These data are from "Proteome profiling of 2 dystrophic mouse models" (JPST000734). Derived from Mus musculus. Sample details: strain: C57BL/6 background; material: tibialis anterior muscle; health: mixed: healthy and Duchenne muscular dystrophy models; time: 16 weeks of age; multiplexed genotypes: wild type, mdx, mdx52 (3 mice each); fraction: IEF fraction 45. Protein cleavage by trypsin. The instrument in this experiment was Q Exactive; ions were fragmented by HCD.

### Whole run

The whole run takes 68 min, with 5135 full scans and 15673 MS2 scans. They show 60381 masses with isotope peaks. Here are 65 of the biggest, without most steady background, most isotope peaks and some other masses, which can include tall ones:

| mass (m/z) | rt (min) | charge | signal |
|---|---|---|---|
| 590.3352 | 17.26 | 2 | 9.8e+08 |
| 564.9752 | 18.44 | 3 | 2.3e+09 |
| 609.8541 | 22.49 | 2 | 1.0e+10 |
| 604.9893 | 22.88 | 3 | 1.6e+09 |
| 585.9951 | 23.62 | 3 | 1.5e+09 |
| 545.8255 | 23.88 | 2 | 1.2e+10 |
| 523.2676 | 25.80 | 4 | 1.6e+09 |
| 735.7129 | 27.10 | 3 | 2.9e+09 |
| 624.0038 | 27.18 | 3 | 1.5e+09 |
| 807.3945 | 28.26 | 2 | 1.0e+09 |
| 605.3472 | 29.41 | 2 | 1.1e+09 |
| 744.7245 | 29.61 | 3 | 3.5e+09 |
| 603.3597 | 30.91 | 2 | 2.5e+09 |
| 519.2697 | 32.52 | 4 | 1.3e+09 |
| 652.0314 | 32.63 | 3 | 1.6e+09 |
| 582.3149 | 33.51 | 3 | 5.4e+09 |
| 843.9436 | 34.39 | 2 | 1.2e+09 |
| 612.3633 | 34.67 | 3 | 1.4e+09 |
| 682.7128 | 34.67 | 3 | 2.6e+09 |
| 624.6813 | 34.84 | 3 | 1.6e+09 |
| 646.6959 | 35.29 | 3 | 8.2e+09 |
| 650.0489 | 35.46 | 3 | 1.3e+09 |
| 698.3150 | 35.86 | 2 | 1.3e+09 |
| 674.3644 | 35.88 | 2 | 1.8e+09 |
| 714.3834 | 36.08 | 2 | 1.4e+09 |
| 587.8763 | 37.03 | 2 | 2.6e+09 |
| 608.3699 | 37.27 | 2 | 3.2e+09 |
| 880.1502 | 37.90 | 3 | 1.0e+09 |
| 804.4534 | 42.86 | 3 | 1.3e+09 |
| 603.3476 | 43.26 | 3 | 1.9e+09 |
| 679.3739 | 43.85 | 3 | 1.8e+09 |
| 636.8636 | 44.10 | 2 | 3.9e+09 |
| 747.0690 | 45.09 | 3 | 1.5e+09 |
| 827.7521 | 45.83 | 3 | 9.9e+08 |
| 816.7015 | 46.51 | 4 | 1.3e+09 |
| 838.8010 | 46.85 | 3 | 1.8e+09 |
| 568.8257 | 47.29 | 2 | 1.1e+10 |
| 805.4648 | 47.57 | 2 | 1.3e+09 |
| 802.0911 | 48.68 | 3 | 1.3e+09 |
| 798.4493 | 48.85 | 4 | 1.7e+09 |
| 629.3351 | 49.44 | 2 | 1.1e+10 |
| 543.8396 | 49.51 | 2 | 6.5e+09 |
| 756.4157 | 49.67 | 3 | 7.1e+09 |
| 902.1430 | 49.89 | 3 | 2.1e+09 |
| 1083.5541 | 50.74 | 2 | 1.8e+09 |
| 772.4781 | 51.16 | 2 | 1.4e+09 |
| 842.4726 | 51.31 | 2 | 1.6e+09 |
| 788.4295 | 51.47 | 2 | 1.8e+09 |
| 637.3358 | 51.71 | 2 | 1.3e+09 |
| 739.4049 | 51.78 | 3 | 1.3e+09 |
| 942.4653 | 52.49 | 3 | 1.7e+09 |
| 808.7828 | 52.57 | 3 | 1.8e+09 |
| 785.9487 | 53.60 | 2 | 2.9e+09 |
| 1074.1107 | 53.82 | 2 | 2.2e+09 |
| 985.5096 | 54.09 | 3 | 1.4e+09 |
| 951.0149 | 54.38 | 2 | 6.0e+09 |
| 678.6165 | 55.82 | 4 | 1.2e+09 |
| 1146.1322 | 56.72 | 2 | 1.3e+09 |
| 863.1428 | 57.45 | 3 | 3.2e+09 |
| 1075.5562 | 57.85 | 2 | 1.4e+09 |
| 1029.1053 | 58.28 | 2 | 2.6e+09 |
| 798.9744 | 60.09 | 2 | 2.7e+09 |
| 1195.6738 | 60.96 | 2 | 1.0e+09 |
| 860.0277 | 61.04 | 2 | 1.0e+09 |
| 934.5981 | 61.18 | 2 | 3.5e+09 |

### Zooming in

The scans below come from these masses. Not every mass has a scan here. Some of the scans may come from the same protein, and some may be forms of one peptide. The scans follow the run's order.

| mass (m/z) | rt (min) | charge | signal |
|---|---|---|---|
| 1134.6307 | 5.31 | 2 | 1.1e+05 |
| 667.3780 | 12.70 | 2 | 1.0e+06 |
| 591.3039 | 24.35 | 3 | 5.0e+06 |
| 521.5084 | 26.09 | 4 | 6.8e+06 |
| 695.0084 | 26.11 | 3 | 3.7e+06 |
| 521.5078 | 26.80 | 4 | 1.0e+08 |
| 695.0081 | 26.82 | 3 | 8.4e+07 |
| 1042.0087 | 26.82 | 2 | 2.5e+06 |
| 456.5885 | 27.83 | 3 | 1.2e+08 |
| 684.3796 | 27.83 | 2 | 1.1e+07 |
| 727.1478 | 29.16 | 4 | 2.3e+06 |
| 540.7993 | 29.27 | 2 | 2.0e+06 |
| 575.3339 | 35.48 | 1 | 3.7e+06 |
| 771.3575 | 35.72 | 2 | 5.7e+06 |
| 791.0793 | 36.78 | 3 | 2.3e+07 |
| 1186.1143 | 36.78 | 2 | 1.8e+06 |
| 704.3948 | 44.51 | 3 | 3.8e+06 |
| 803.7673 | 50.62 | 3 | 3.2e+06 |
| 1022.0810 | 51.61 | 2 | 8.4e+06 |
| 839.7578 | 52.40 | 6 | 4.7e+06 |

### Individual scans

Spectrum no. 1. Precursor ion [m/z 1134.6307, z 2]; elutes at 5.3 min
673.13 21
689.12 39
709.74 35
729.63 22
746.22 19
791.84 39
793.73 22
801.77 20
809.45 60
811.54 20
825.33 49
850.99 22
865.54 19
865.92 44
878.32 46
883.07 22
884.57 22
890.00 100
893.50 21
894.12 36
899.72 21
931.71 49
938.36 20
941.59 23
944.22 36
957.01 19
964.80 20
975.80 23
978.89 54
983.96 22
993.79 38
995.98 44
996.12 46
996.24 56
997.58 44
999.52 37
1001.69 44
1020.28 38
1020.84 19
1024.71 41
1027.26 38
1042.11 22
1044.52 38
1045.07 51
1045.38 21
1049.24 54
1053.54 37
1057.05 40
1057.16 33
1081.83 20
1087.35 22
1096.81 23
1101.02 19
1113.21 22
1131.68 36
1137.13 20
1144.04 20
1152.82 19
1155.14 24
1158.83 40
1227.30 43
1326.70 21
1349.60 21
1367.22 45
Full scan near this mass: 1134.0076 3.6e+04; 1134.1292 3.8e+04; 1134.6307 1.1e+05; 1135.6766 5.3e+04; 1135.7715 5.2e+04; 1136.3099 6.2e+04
What it could be: unknown

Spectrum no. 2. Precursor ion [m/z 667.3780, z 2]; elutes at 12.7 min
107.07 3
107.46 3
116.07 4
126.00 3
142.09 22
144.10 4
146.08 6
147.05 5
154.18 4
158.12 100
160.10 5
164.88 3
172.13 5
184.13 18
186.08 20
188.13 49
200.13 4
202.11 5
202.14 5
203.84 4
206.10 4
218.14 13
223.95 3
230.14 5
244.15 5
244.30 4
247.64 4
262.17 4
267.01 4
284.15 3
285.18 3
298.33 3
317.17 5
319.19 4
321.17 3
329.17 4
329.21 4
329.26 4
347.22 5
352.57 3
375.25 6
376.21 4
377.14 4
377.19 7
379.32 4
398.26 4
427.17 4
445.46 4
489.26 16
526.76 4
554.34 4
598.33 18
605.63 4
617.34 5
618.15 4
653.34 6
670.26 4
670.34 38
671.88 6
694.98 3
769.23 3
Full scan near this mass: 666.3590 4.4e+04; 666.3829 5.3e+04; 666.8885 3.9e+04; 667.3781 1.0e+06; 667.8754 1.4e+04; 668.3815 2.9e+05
What it could be: no confident match

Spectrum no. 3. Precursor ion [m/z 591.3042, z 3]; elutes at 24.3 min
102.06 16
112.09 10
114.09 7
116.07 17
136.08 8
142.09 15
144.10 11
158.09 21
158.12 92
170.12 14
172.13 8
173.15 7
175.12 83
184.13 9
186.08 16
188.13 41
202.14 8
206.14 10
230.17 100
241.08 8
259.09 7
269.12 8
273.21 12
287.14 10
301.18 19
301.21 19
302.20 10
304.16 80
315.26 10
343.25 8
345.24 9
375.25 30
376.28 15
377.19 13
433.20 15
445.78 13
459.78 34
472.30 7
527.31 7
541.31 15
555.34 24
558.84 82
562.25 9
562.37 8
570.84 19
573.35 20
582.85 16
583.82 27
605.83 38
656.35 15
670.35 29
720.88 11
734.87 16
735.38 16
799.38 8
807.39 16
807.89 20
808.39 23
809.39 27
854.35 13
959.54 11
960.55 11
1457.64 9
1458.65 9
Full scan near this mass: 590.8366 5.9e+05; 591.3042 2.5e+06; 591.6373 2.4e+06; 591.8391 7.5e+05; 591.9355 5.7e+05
What it could be: {"[+229.1629]-AMK[+229.1629]EYEEEER": "99%"}
Protein: Hsp90 co-chaperone Cdc37 (Cdc37, Q61081)
Assignments:
102.06	E immonium
112.09	R-NH3 immonium
136.08	Y immonium
158.09	y1-NH3
175.12	y1
230.17	tag ion
273.21	a1
287.14	y2-NH3
301.21	b1
304.16	y2
433.20	y3
459.78	b4²⁺
541.31	b5²⁺
562.25	y4
605.83	b6²⁺
670.35	b7²⁺
734.87	b8²⁺
735.38	b8²⁺+i
854.35	y6

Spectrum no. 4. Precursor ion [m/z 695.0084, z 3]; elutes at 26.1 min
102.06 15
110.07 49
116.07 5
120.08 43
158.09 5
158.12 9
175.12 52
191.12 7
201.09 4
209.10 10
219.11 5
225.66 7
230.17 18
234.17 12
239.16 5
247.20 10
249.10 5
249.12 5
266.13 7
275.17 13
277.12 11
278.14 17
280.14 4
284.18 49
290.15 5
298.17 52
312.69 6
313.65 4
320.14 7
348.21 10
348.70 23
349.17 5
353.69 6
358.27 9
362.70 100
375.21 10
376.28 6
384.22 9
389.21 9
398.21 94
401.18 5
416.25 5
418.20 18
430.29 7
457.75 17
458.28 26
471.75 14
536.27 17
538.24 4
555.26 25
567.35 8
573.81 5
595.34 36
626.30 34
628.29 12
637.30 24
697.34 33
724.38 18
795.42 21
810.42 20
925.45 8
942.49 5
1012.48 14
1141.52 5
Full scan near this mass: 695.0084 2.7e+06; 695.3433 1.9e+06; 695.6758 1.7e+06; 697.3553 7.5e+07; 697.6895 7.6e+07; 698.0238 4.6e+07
What it could be: {"[+229.1629]-K[+100.0160]HEAFESDLAAHQDR": "85%"}
Protein: Alpha-actinin-2 (Actn2, Q9JI91) (or a close relative)
Assignments:
102.06	E immonium
110.07	H immonium
120.08	F immonium
158.09	y1-NH3
175.12	y1
191.12	int. AF-CO
201.09	int. EA
209.10	int. AH
219.11	int. AF
230.17	tag ion
249.12	int. FE-CO
266.13	int. HQ
277.12	int. FE
278.14	y4²⁺
280.14	int. AAH
290.15	y2
298.17	b2²⁺
313.65	y5²⁺
349.17	y6²⁺
353.69	b3-H2O²⁺
362.70	b3²⁺
389.21	b4-H2O²⁺
398.21	b4²⁺
401.18	y3-NH3
418.20	y3
430.29	a1
458.28	b1
471.75	b5²⁺
536.27	b6²⁺
538.24	y4-NH3
555.26	y4
567.35	a2
595.34	b2
626.30	y5
628.29	b8-H2O²⁺
637.30	b8²⁺
697.34	y6
724.38	b3
795.42	b4
810.42	y7
925.45	y8
942.49	b5
1012.48	y9
1141.52	y10

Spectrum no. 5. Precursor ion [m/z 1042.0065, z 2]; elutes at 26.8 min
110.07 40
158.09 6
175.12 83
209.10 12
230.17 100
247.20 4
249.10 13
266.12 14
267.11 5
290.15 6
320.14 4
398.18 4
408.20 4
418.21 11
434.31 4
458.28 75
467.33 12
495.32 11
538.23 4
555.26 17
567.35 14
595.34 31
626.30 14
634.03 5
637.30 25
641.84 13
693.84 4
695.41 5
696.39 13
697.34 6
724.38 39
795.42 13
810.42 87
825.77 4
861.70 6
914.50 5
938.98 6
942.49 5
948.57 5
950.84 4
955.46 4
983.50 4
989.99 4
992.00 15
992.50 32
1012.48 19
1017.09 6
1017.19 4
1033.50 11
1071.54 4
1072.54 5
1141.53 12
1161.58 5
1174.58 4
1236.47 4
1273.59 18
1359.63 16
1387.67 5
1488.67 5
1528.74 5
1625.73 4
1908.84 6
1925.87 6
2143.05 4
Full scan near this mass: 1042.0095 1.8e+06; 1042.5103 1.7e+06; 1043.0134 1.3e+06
Same neutral mass as scan 4, in a different charge state. Recurring here: that scan's y2, y3, y4, y5, y6, y7, y9 and y10.
What it could be: {"[+229.1629]-K[+100.0160]HEAFESDLAAHQDR": "90%"}
Protein: Alpha-actinin-2 (Actn2, Q9JI91) (or a close relative)
Assignments:
110.07	H immonium
158.09	y1-NH3
175.12	y1
209.10	int. AH
230.17	tag ion
249.10	int. HE-H2O
266.12	int. HQ
267.11	int. HE
290.15	y2
408.20	int. AAHQ
418.21	y3
458.28	b1
538.23	y4-NH3
555.26	y4
567.35	a2
595.34	b2
626.30	y5
637.30	b8²⁺
693.84	b9²⁺
696.39	a3
697.34	y6
724.38	b3
795.42	b4
810.42	y7
914.50	a5
942.49	b5
1012.48	y9
1033.50	parent-NH3²⁺
1071.54	b6
1072.54	b6+i
1141.53	y10
1273.59	b8
1359.63	y12
1488.67	y13
1528.74	b11
1625.73	y14

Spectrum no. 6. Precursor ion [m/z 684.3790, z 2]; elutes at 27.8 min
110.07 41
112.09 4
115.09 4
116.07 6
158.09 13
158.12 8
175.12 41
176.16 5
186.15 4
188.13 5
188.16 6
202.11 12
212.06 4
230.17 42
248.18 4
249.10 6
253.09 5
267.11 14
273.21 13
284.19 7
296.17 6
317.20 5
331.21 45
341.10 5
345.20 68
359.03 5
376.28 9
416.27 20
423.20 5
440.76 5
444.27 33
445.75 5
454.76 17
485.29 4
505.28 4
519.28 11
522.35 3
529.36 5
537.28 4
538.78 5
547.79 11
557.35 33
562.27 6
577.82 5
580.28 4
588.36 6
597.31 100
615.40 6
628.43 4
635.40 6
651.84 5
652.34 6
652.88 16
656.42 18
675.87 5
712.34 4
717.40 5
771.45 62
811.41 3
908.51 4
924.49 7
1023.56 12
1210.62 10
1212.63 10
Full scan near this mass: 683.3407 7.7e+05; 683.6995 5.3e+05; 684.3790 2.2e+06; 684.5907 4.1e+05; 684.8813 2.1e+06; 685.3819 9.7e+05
What it could be: {"[+229.1629]-DVLVDHEGVR": "99%"}
Protein: Queuosine 5'-phosphate N-glycosylase/hydrolase (QNG1, G3X8U3)
Assignments:
110.07	H immonium
112.09	R-NH3 immonium
158.09	y1-NH3
175.12	y1
230.17	tag ion
249.10	int. HE-H2O
253.09	int. DH
267.11	int. HE
317.20	a1
331.21	y3
345.20	b1
416.27	a2
423.20	int. HEGV
444.27	b2
445.75	b6-H2O²⁺
454.76	b6²⁺
519.28	b7²⁺
529.36	a3
538.78	b8-H2O²⁺
547.79	b8²⁺
557.35	b3
580.28	y5-NH3
597.31	y5
628.43	a4
656.42	b4
712.34	y6
771.45	b5
811.41	y7
908.51	b6
924.49	y8
1023.56	y9

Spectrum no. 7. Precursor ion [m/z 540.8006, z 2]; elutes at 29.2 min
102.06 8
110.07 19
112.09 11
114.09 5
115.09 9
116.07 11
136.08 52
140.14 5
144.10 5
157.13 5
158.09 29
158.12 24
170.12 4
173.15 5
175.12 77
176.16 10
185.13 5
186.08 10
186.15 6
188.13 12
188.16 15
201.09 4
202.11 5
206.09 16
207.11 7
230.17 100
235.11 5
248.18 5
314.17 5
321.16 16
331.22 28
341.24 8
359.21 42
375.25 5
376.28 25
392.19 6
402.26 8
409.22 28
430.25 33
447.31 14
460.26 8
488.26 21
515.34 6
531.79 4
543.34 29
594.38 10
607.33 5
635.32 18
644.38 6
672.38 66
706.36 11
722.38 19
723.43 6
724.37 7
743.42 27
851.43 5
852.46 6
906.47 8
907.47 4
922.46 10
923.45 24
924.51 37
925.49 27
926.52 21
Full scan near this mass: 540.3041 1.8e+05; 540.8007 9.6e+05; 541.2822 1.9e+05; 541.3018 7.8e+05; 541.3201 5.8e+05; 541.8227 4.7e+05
What it could be: {"[+229.1629]-EALEAYR": "99%"}
Protein: DNA polymerase epsilon subunit 3 (Pole3, Q9JKP7)
Assignments:
102.06	E immonium
112.09	R-NH3 immonium
136.08	Y immonium
157.13	int. AL-CO
158.09	y1-NH3
175.12	y1
185.13	int. AL
201.09	int. EA
207.11	int. AY-CO
230.17	tag ion
235.11	int. AY
314.17	int. ALE
321.16	y2-NH3
331.22	a1
359.21	b1
392.19	y3-NH3
402.26	a2
409.22	y3
430.25	b2
515.34	a3
531.79	parent-H2O²⁺
543.34	b3
644.38	a4
672.38	b4
722.38	y6
743.42	b5
906.47	b6

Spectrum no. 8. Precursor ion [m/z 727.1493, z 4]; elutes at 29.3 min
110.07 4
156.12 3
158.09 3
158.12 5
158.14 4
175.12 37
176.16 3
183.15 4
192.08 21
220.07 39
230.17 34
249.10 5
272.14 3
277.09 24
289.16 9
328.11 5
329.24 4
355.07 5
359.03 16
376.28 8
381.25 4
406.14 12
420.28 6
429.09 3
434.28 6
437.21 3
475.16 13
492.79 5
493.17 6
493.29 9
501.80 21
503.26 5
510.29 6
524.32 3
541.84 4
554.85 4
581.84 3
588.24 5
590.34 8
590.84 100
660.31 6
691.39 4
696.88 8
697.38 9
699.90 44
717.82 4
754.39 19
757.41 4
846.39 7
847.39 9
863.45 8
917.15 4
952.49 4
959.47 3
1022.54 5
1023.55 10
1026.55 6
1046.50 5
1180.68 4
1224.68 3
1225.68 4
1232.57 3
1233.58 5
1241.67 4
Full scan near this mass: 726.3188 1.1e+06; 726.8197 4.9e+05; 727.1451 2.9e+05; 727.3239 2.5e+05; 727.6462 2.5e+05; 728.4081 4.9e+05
What it could be: {"[+229.1629]-HE[+14.0157]K[+229.1629]PTDPDDPLADQNIK[+229.1629]DR": "35%"}
Protein: Pre-mRNA-splicing factor RBM22 (Rbm22, Q8BHS3), if the peptide is right
Assignments:
110.07	H immonium
158.09	y1-NH3
175.12	y1
230.17	tag ion
272.14	y2-H2O
328.11	int. DPD
434.28	b3²⁺
492.79	y6-H2O²⁺
493.29	y6-NH3²⁺
501.80	y6²⁺
503.26	b9³⁺
510.29	b2
524.32	b5-H2O²⁺
581.84	b6-H2O²⁺
590.84	b6²⁺
691.39	y10-NH3²⁺
696.88	b8²⁺
697.38	b8²⁺+i
699.90	y10²⁺
754.39	b9²⁺
757.41	y11²⁺
863.45	y13²⁺
952.49	b13²⁺
1180.68	b6

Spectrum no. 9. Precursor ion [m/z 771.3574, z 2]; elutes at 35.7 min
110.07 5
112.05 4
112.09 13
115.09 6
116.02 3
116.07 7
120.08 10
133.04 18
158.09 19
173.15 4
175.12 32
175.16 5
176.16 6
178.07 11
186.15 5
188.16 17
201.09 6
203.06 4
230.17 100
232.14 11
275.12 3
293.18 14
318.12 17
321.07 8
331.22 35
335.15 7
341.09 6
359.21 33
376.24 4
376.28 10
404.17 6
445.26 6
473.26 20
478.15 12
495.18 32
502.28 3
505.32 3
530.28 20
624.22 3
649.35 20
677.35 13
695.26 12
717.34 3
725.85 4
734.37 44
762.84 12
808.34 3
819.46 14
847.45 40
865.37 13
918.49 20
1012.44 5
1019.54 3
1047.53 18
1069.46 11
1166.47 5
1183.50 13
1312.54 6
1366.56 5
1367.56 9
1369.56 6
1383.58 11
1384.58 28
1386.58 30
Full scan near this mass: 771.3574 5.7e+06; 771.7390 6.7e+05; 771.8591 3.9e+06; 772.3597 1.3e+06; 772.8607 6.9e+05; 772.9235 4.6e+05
What it could be: {"[+229.1629]-ENGFGLAEC[+57.0215]C[+57.0215]R": "99%"}
Protein: E3 ubiquitin-protein ligase HUWE1 (Huwe1, Q7TMY8)
Assignments:
112.09	R-NH3 immonium
120.08	F immonium
133.04	C(cam) immonium
158.09	y1-NH3
175.12	y1
201.09	int. AE
230.17	tag ion
318.12	y2-NH3
321.07	int. C[+57.0215]C[+57.0215]
331.22	a1
335.15	y2
359.21	b1
445.26	a2
473.26	b2
478.15	y3-NH3
495.18	y3
502.28	a3
530.28	b3
624.22	y4
649.35	a4
677.35	b4
695.26	y5
717.34	b5-NH3
734.37	b5
762.84	parent-NH3²⁺
808.34	y6
819.46	a6
847.45	b6
865.37	y7
918.49	b7
1012.44	y8
1019.54	a8
1047.53	b8
1069.46	y9
1166.47	y10-NH3
1183.50	y10

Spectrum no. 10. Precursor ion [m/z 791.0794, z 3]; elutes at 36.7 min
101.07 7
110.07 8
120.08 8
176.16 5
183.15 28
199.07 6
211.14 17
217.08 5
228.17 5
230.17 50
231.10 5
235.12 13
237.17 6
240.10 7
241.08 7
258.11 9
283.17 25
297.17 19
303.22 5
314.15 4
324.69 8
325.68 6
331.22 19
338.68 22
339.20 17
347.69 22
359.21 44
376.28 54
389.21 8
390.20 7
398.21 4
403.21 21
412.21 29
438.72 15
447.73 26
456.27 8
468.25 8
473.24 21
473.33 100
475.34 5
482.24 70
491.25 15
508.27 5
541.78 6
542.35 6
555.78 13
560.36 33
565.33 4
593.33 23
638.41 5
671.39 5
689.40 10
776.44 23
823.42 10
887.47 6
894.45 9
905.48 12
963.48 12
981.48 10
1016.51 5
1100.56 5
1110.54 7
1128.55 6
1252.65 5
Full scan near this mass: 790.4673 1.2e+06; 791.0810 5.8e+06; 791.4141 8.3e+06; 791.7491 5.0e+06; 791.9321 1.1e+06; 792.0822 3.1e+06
What it could be: {"[+229.1629]-EPHTEASFPLQESESPK[+229.1629]": "99%"}
Protein: Syncoilin (Sync, Q9EPM5)
Assignments:
101.07	Q immonium
110.07	H immonium
120.08	F immonium
183.15	int. PL-CO
199.07	int. ES-H2O
211.14	int. PL
217.08	int. ES
230.17	tag ion
231.10	int. TE
235.12	int. PH
237.17	y2²⁺
240.10	int. QE-H2O
258.11	int. QE
297.17	b3²⁺
331.22	a1
338.68	b4-H2O²⁺
339.20	int. PLQ
347.69	b4²⁺
359.21	b1
376.28	y1
403.21	b5-H2O²⁺
412.21	b5²⁺
438.72	b6-H2O²⁺
447.73	b6²⁺
456.27	b2
468.25	int. PLQE
473.33	y2
482.24	b7-H2O²⁺
491.25	b7²⁺
508.27	y7-H2O²⁺
542.35	y3-H2O
555.78	b8-H2O²⁺
560.36	y3
565.33	a3
593.33	b3
671.39	y4-H2O
689.40	y4
776.44	y5
823.42	b5
887.47	y6-H2O
894.45	b6
905.48	y6
963.48	b7-H2O
981.48	b7
1016.51	y7-NH3
1100.56	a8
1110.54	b8-H2O
1128.55	b8

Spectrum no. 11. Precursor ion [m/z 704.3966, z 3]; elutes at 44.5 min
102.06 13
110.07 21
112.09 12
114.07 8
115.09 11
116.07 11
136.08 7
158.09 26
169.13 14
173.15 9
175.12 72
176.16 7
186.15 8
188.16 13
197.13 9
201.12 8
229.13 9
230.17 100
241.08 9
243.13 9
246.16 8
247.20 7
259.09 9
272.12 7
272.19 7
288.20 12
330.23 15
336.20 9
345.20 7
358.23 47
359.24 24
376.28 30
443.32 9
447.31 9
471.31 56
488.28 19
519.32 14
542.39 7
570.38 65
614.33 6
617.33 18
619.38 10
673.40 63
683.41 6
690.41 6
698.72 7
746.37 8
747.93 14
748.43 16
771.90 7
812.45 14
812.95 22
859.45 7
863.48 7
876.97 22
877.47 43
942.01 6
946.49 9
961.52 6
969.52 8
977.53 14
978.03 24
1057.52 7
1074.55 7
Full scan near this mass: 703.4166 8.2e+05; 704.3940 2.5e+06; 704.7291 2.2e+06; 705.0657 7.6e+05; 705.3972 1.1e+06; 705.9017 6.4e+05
What it could be: {"[+229.1629]-QLVPVRDQSLQ[+0.9840]EELAR": "99%"}
Protein: Alpha-actinin-2 (Actn2, Q9JI91)
Assignments:
102.06	E immonium
112.09	R-NH3 immonium
158.09	y1-NH3
169.13	int. VP-CO
175.12	y1
197.13	int. VP
201.12	int. SL
229.13	y2-NH3
230.17	tag ion
241.08	int. Q[+0.9840]E-H2O
243.13	int. LQ[+0.9840]
246.16	y2
259.09	int. Q[+0.9840]E
330.23	a1
358.23	b1
359.24	y3
443.32	a2
471.31	b2
488.28	y4
519.32	b7²⁺
542.39	a3
570.38	b3
617.33	y5
683.41	b10²⁺
698.72	parent-NH3³⁺
746.37	y6
747.93	b11²⁺
748.43	b11²⁺+i
812.45	b12²⁺
812.95	b12²⁺+i
859.45	y7
876.97	b13²⁺
877.47	y15²⁺
946.49	y8
1057.52	y9-NH3
1074.55	y9

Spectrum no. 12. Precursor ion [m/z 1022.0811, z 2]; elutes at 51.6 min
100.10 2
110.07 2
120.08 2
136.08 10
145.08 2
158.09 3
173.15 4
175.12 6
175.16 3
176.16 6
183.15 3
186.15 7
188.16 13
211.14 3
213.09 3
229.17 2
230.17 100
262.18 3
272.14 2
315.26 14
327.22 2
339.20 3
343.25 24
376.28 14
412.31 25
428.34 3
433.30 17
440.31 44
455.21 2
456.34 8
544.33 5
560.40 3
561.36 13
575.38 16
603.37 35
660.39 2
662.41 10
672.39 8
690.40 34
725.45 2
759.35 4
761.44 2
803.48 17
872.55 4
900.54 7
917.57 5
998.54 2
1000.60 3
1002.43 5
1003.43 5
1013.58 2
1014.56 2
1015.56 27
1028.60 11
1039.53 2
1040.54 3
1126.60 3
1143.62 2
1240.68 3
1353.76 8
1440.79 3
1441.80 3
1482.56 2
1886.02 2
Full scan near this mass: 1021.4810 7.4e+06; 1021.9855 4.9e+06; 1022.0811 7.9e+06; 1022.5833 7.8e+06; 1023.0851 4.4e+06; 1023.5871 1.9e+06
What it could be: {"[+229.1629]-PLYSPLQPDIEQGK[+229.1629]": "99%"}
Protein: Dysferlin (Dysf, Q9ESD7)
Assignments:
136.08	Y immonium
183.15	int. PL-CO
211.14	int. PL
213.09	int. PD
230.17	tag ion
327.22	b1
339.20	int. PLQ
376.28	y1
412.31	a2
433.30	y2
440.31	b2
455.21	int. PDIE
544.33	y3-NH3
561.36	y3
575.38	a3
603.37	b3
662.41	a4
672.39	b4-H2O
690.40	b4
803.48	y5
872.55	a6
900.54	b6
998.54	y7-NH3
1000.60	a7
1013.58	parent-NH3²⁺
1015.56	y7
1028.60	b7
1126.60	y8-NH3
1143.62	y8
1240.68	b9
1353.76	b10
1440.79	y11
1441.80	y11+i

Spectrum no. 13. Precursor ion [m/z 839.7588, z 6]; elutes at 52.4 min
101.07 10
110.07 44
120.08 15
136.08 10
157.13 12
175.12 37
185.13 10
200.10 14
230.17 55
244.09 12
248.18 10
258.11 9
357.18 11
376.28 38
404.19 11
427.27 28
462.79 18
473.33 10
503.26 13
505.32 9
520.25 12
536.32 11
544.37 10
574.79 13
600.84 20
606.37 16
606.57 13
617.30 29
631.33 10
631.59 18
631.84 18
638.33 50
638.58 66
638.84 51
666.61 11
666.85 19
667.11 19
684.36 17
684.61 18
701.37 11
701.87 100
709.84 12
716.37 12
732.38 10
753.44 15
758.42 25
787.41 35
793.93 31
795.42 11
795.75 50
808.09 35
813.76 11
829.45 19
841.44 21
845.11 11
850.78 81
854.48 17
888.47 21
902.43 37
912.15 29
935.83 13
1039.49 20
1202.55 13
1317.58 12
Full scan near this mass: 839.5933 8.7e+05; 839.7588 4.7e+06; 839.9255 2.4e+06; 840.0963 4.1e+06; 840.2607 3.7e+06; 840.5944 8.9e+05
What it could be: {"[+229.1629]-K[+229.1629]HEAFESDLAAHQDRVEQIAAIAQELN[+0.9840]ELDYHDAVNVNDR": "35%", "[+229.1629]-K[+229.1629]HEAFESDLAAHQDRVEQIAAIAQELNELDYHDAVNVNDR as its M+1 isotope": "25%", "[+229.1629]-K[+229.1629]HEAFESDLAAHQ[+0.9840]DRVEQIAAIAQELNELDYHDAVNVNDR": "10%", "[+229.1629]-K[+229.1629]HEAFESDLAAHQDRVEQ[+0.9840]IAAIAQELNELDYHDAVNVNDR": "10%"}
Deamidation and a 13C precursor both add about 1 Da.
Protein: Alpha-actinin-2 (Actn2, Q9JI91), if the peptide is right
Assignments for the first candidate:
101.07	Q immonium
110.07	H immonium
120.08	F immonium
136.08	Y immonium
157.13	int. LA-CO
175.12	y1
185.13	int. LA
200.10	int. AQ
230.17	tag ion
244.09	int. QD
258.11	int. EQ
357.18	int. VEQ
404.19	y3
427.27	b3²⁺
462.79	b4²⁺
503.26	y4
520.25	y9²⁺
536.32	b5²⁺
600.84	b6²⁺
617.30	y5
701.87	b8²⁺
716.37	y6
758.42	b9²⁺
787.41	y7
793.93	b10²⁺
808.09	b17³⁺
829.45	b11²⁺
850.78	b18³⁺
888.47	b19³⁺
902.43	y8
912.15	b20³⁺
935.83	b21³⁺
1039.49	y9
1202.55	y10
1317.58	y11

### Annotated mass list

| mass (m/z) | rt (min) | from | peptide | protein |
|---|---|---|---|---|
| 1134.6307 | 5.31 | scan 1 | not assigned | - |
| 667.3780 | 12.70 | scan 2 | not assigned | - |
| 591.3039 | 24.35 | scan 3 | [+229.1629]-AMK[+229.1629]EYEEEER | Cdc37 |
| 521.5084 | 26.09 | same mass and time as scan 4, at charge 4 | [+229.1629]-K[+100.0160]HEAFESDLAAHQDR | Actn2 (or a close relative) |
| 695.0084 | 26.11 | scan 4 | [+229.1629]-K[+100.0160]HEAFESDLAAHQDR | Actn2 (or a close relative) |
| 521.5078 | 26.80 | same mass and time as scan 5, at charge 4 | [+229.1629]-K[+100.0160]HEAFESDLAAHQDR | Actn2 (or a close relative) |
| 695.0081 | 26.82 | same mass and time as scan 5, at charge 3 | [+229.1629]-K[+100.0160]HEAFESDLAAHQDR | Actn2 (or a close relative) |
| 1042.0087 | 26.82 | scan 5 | [+229.1629]-K[+100.0160]HEAFESDLAAHQDR | Actn2 (or a close relative) |
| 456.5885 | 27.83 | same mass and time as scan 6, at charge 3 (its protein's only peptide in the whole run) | [+229.1629]-DVLVDHEGVR | QNG1 (rests on one peptide) |
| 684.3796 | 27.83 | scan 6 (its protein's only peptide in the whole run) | [+229.1629]-DVLVDHEGVR | QNG1 (rests on one peptide) |
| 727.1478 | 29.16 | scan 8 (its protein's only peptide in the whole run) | [+229.1629]-HE[+14.0157]K[+229.1629]PTDPDDPLADQNIK[+229.1629]DR (only a guess) | Rbm22, if the peptide is right (rests on one peptide) |
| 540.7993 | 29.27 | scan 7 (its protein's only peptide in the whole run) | [+229.1629]-EALEAYR | Pole3 (rests on one peptide) |
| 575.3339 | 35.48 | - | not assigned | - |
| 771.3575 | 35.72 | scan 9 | [+229.1629]-ENGFGLAEC[+57.0215]C[+57.0215]R | Huwe1 |
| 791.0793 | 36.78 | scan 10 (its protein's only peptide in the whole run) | [+229.1629]-EPHTEASFPLQESESPK[+229.1629] | Sync (rests on one peptide) |
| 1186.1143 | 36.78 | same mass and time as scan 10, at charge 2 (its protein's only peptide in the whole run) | [+229.1629]-EPHTEASFPLQESESPK[+229.1629] | Sync (rests on one peptide) |
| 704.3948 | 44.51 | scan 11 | [+229.1629]-QLVPVRDQSLQ[+0.9840]EELAR | Actn2 |
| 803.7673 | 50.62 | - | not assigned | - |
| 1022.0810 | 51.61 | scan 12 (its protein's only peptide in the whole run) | [+229.1629]-PLYSPLQPDIEQGK[+229.1629] | Dysf (rests on one peptide) |
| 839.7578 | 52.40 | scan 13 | [+229.1629]-K[+229.1629]HEAFESDLAAHQDRVEQIAAIAQELN[+0.9840]ELDYHDAVNVNDR (only a guess) | Actn2, if the peptide is right |

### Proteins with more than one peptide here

- Scans 4, 5 and 11: 2 peptides of Alpha-actinin-2 (Actn2, Q9JI91). These scans cover residues 443-457 and 616-631 of its 894 residues. 1 of the peptides could also come from a close relative. Scan 13 may belong here too.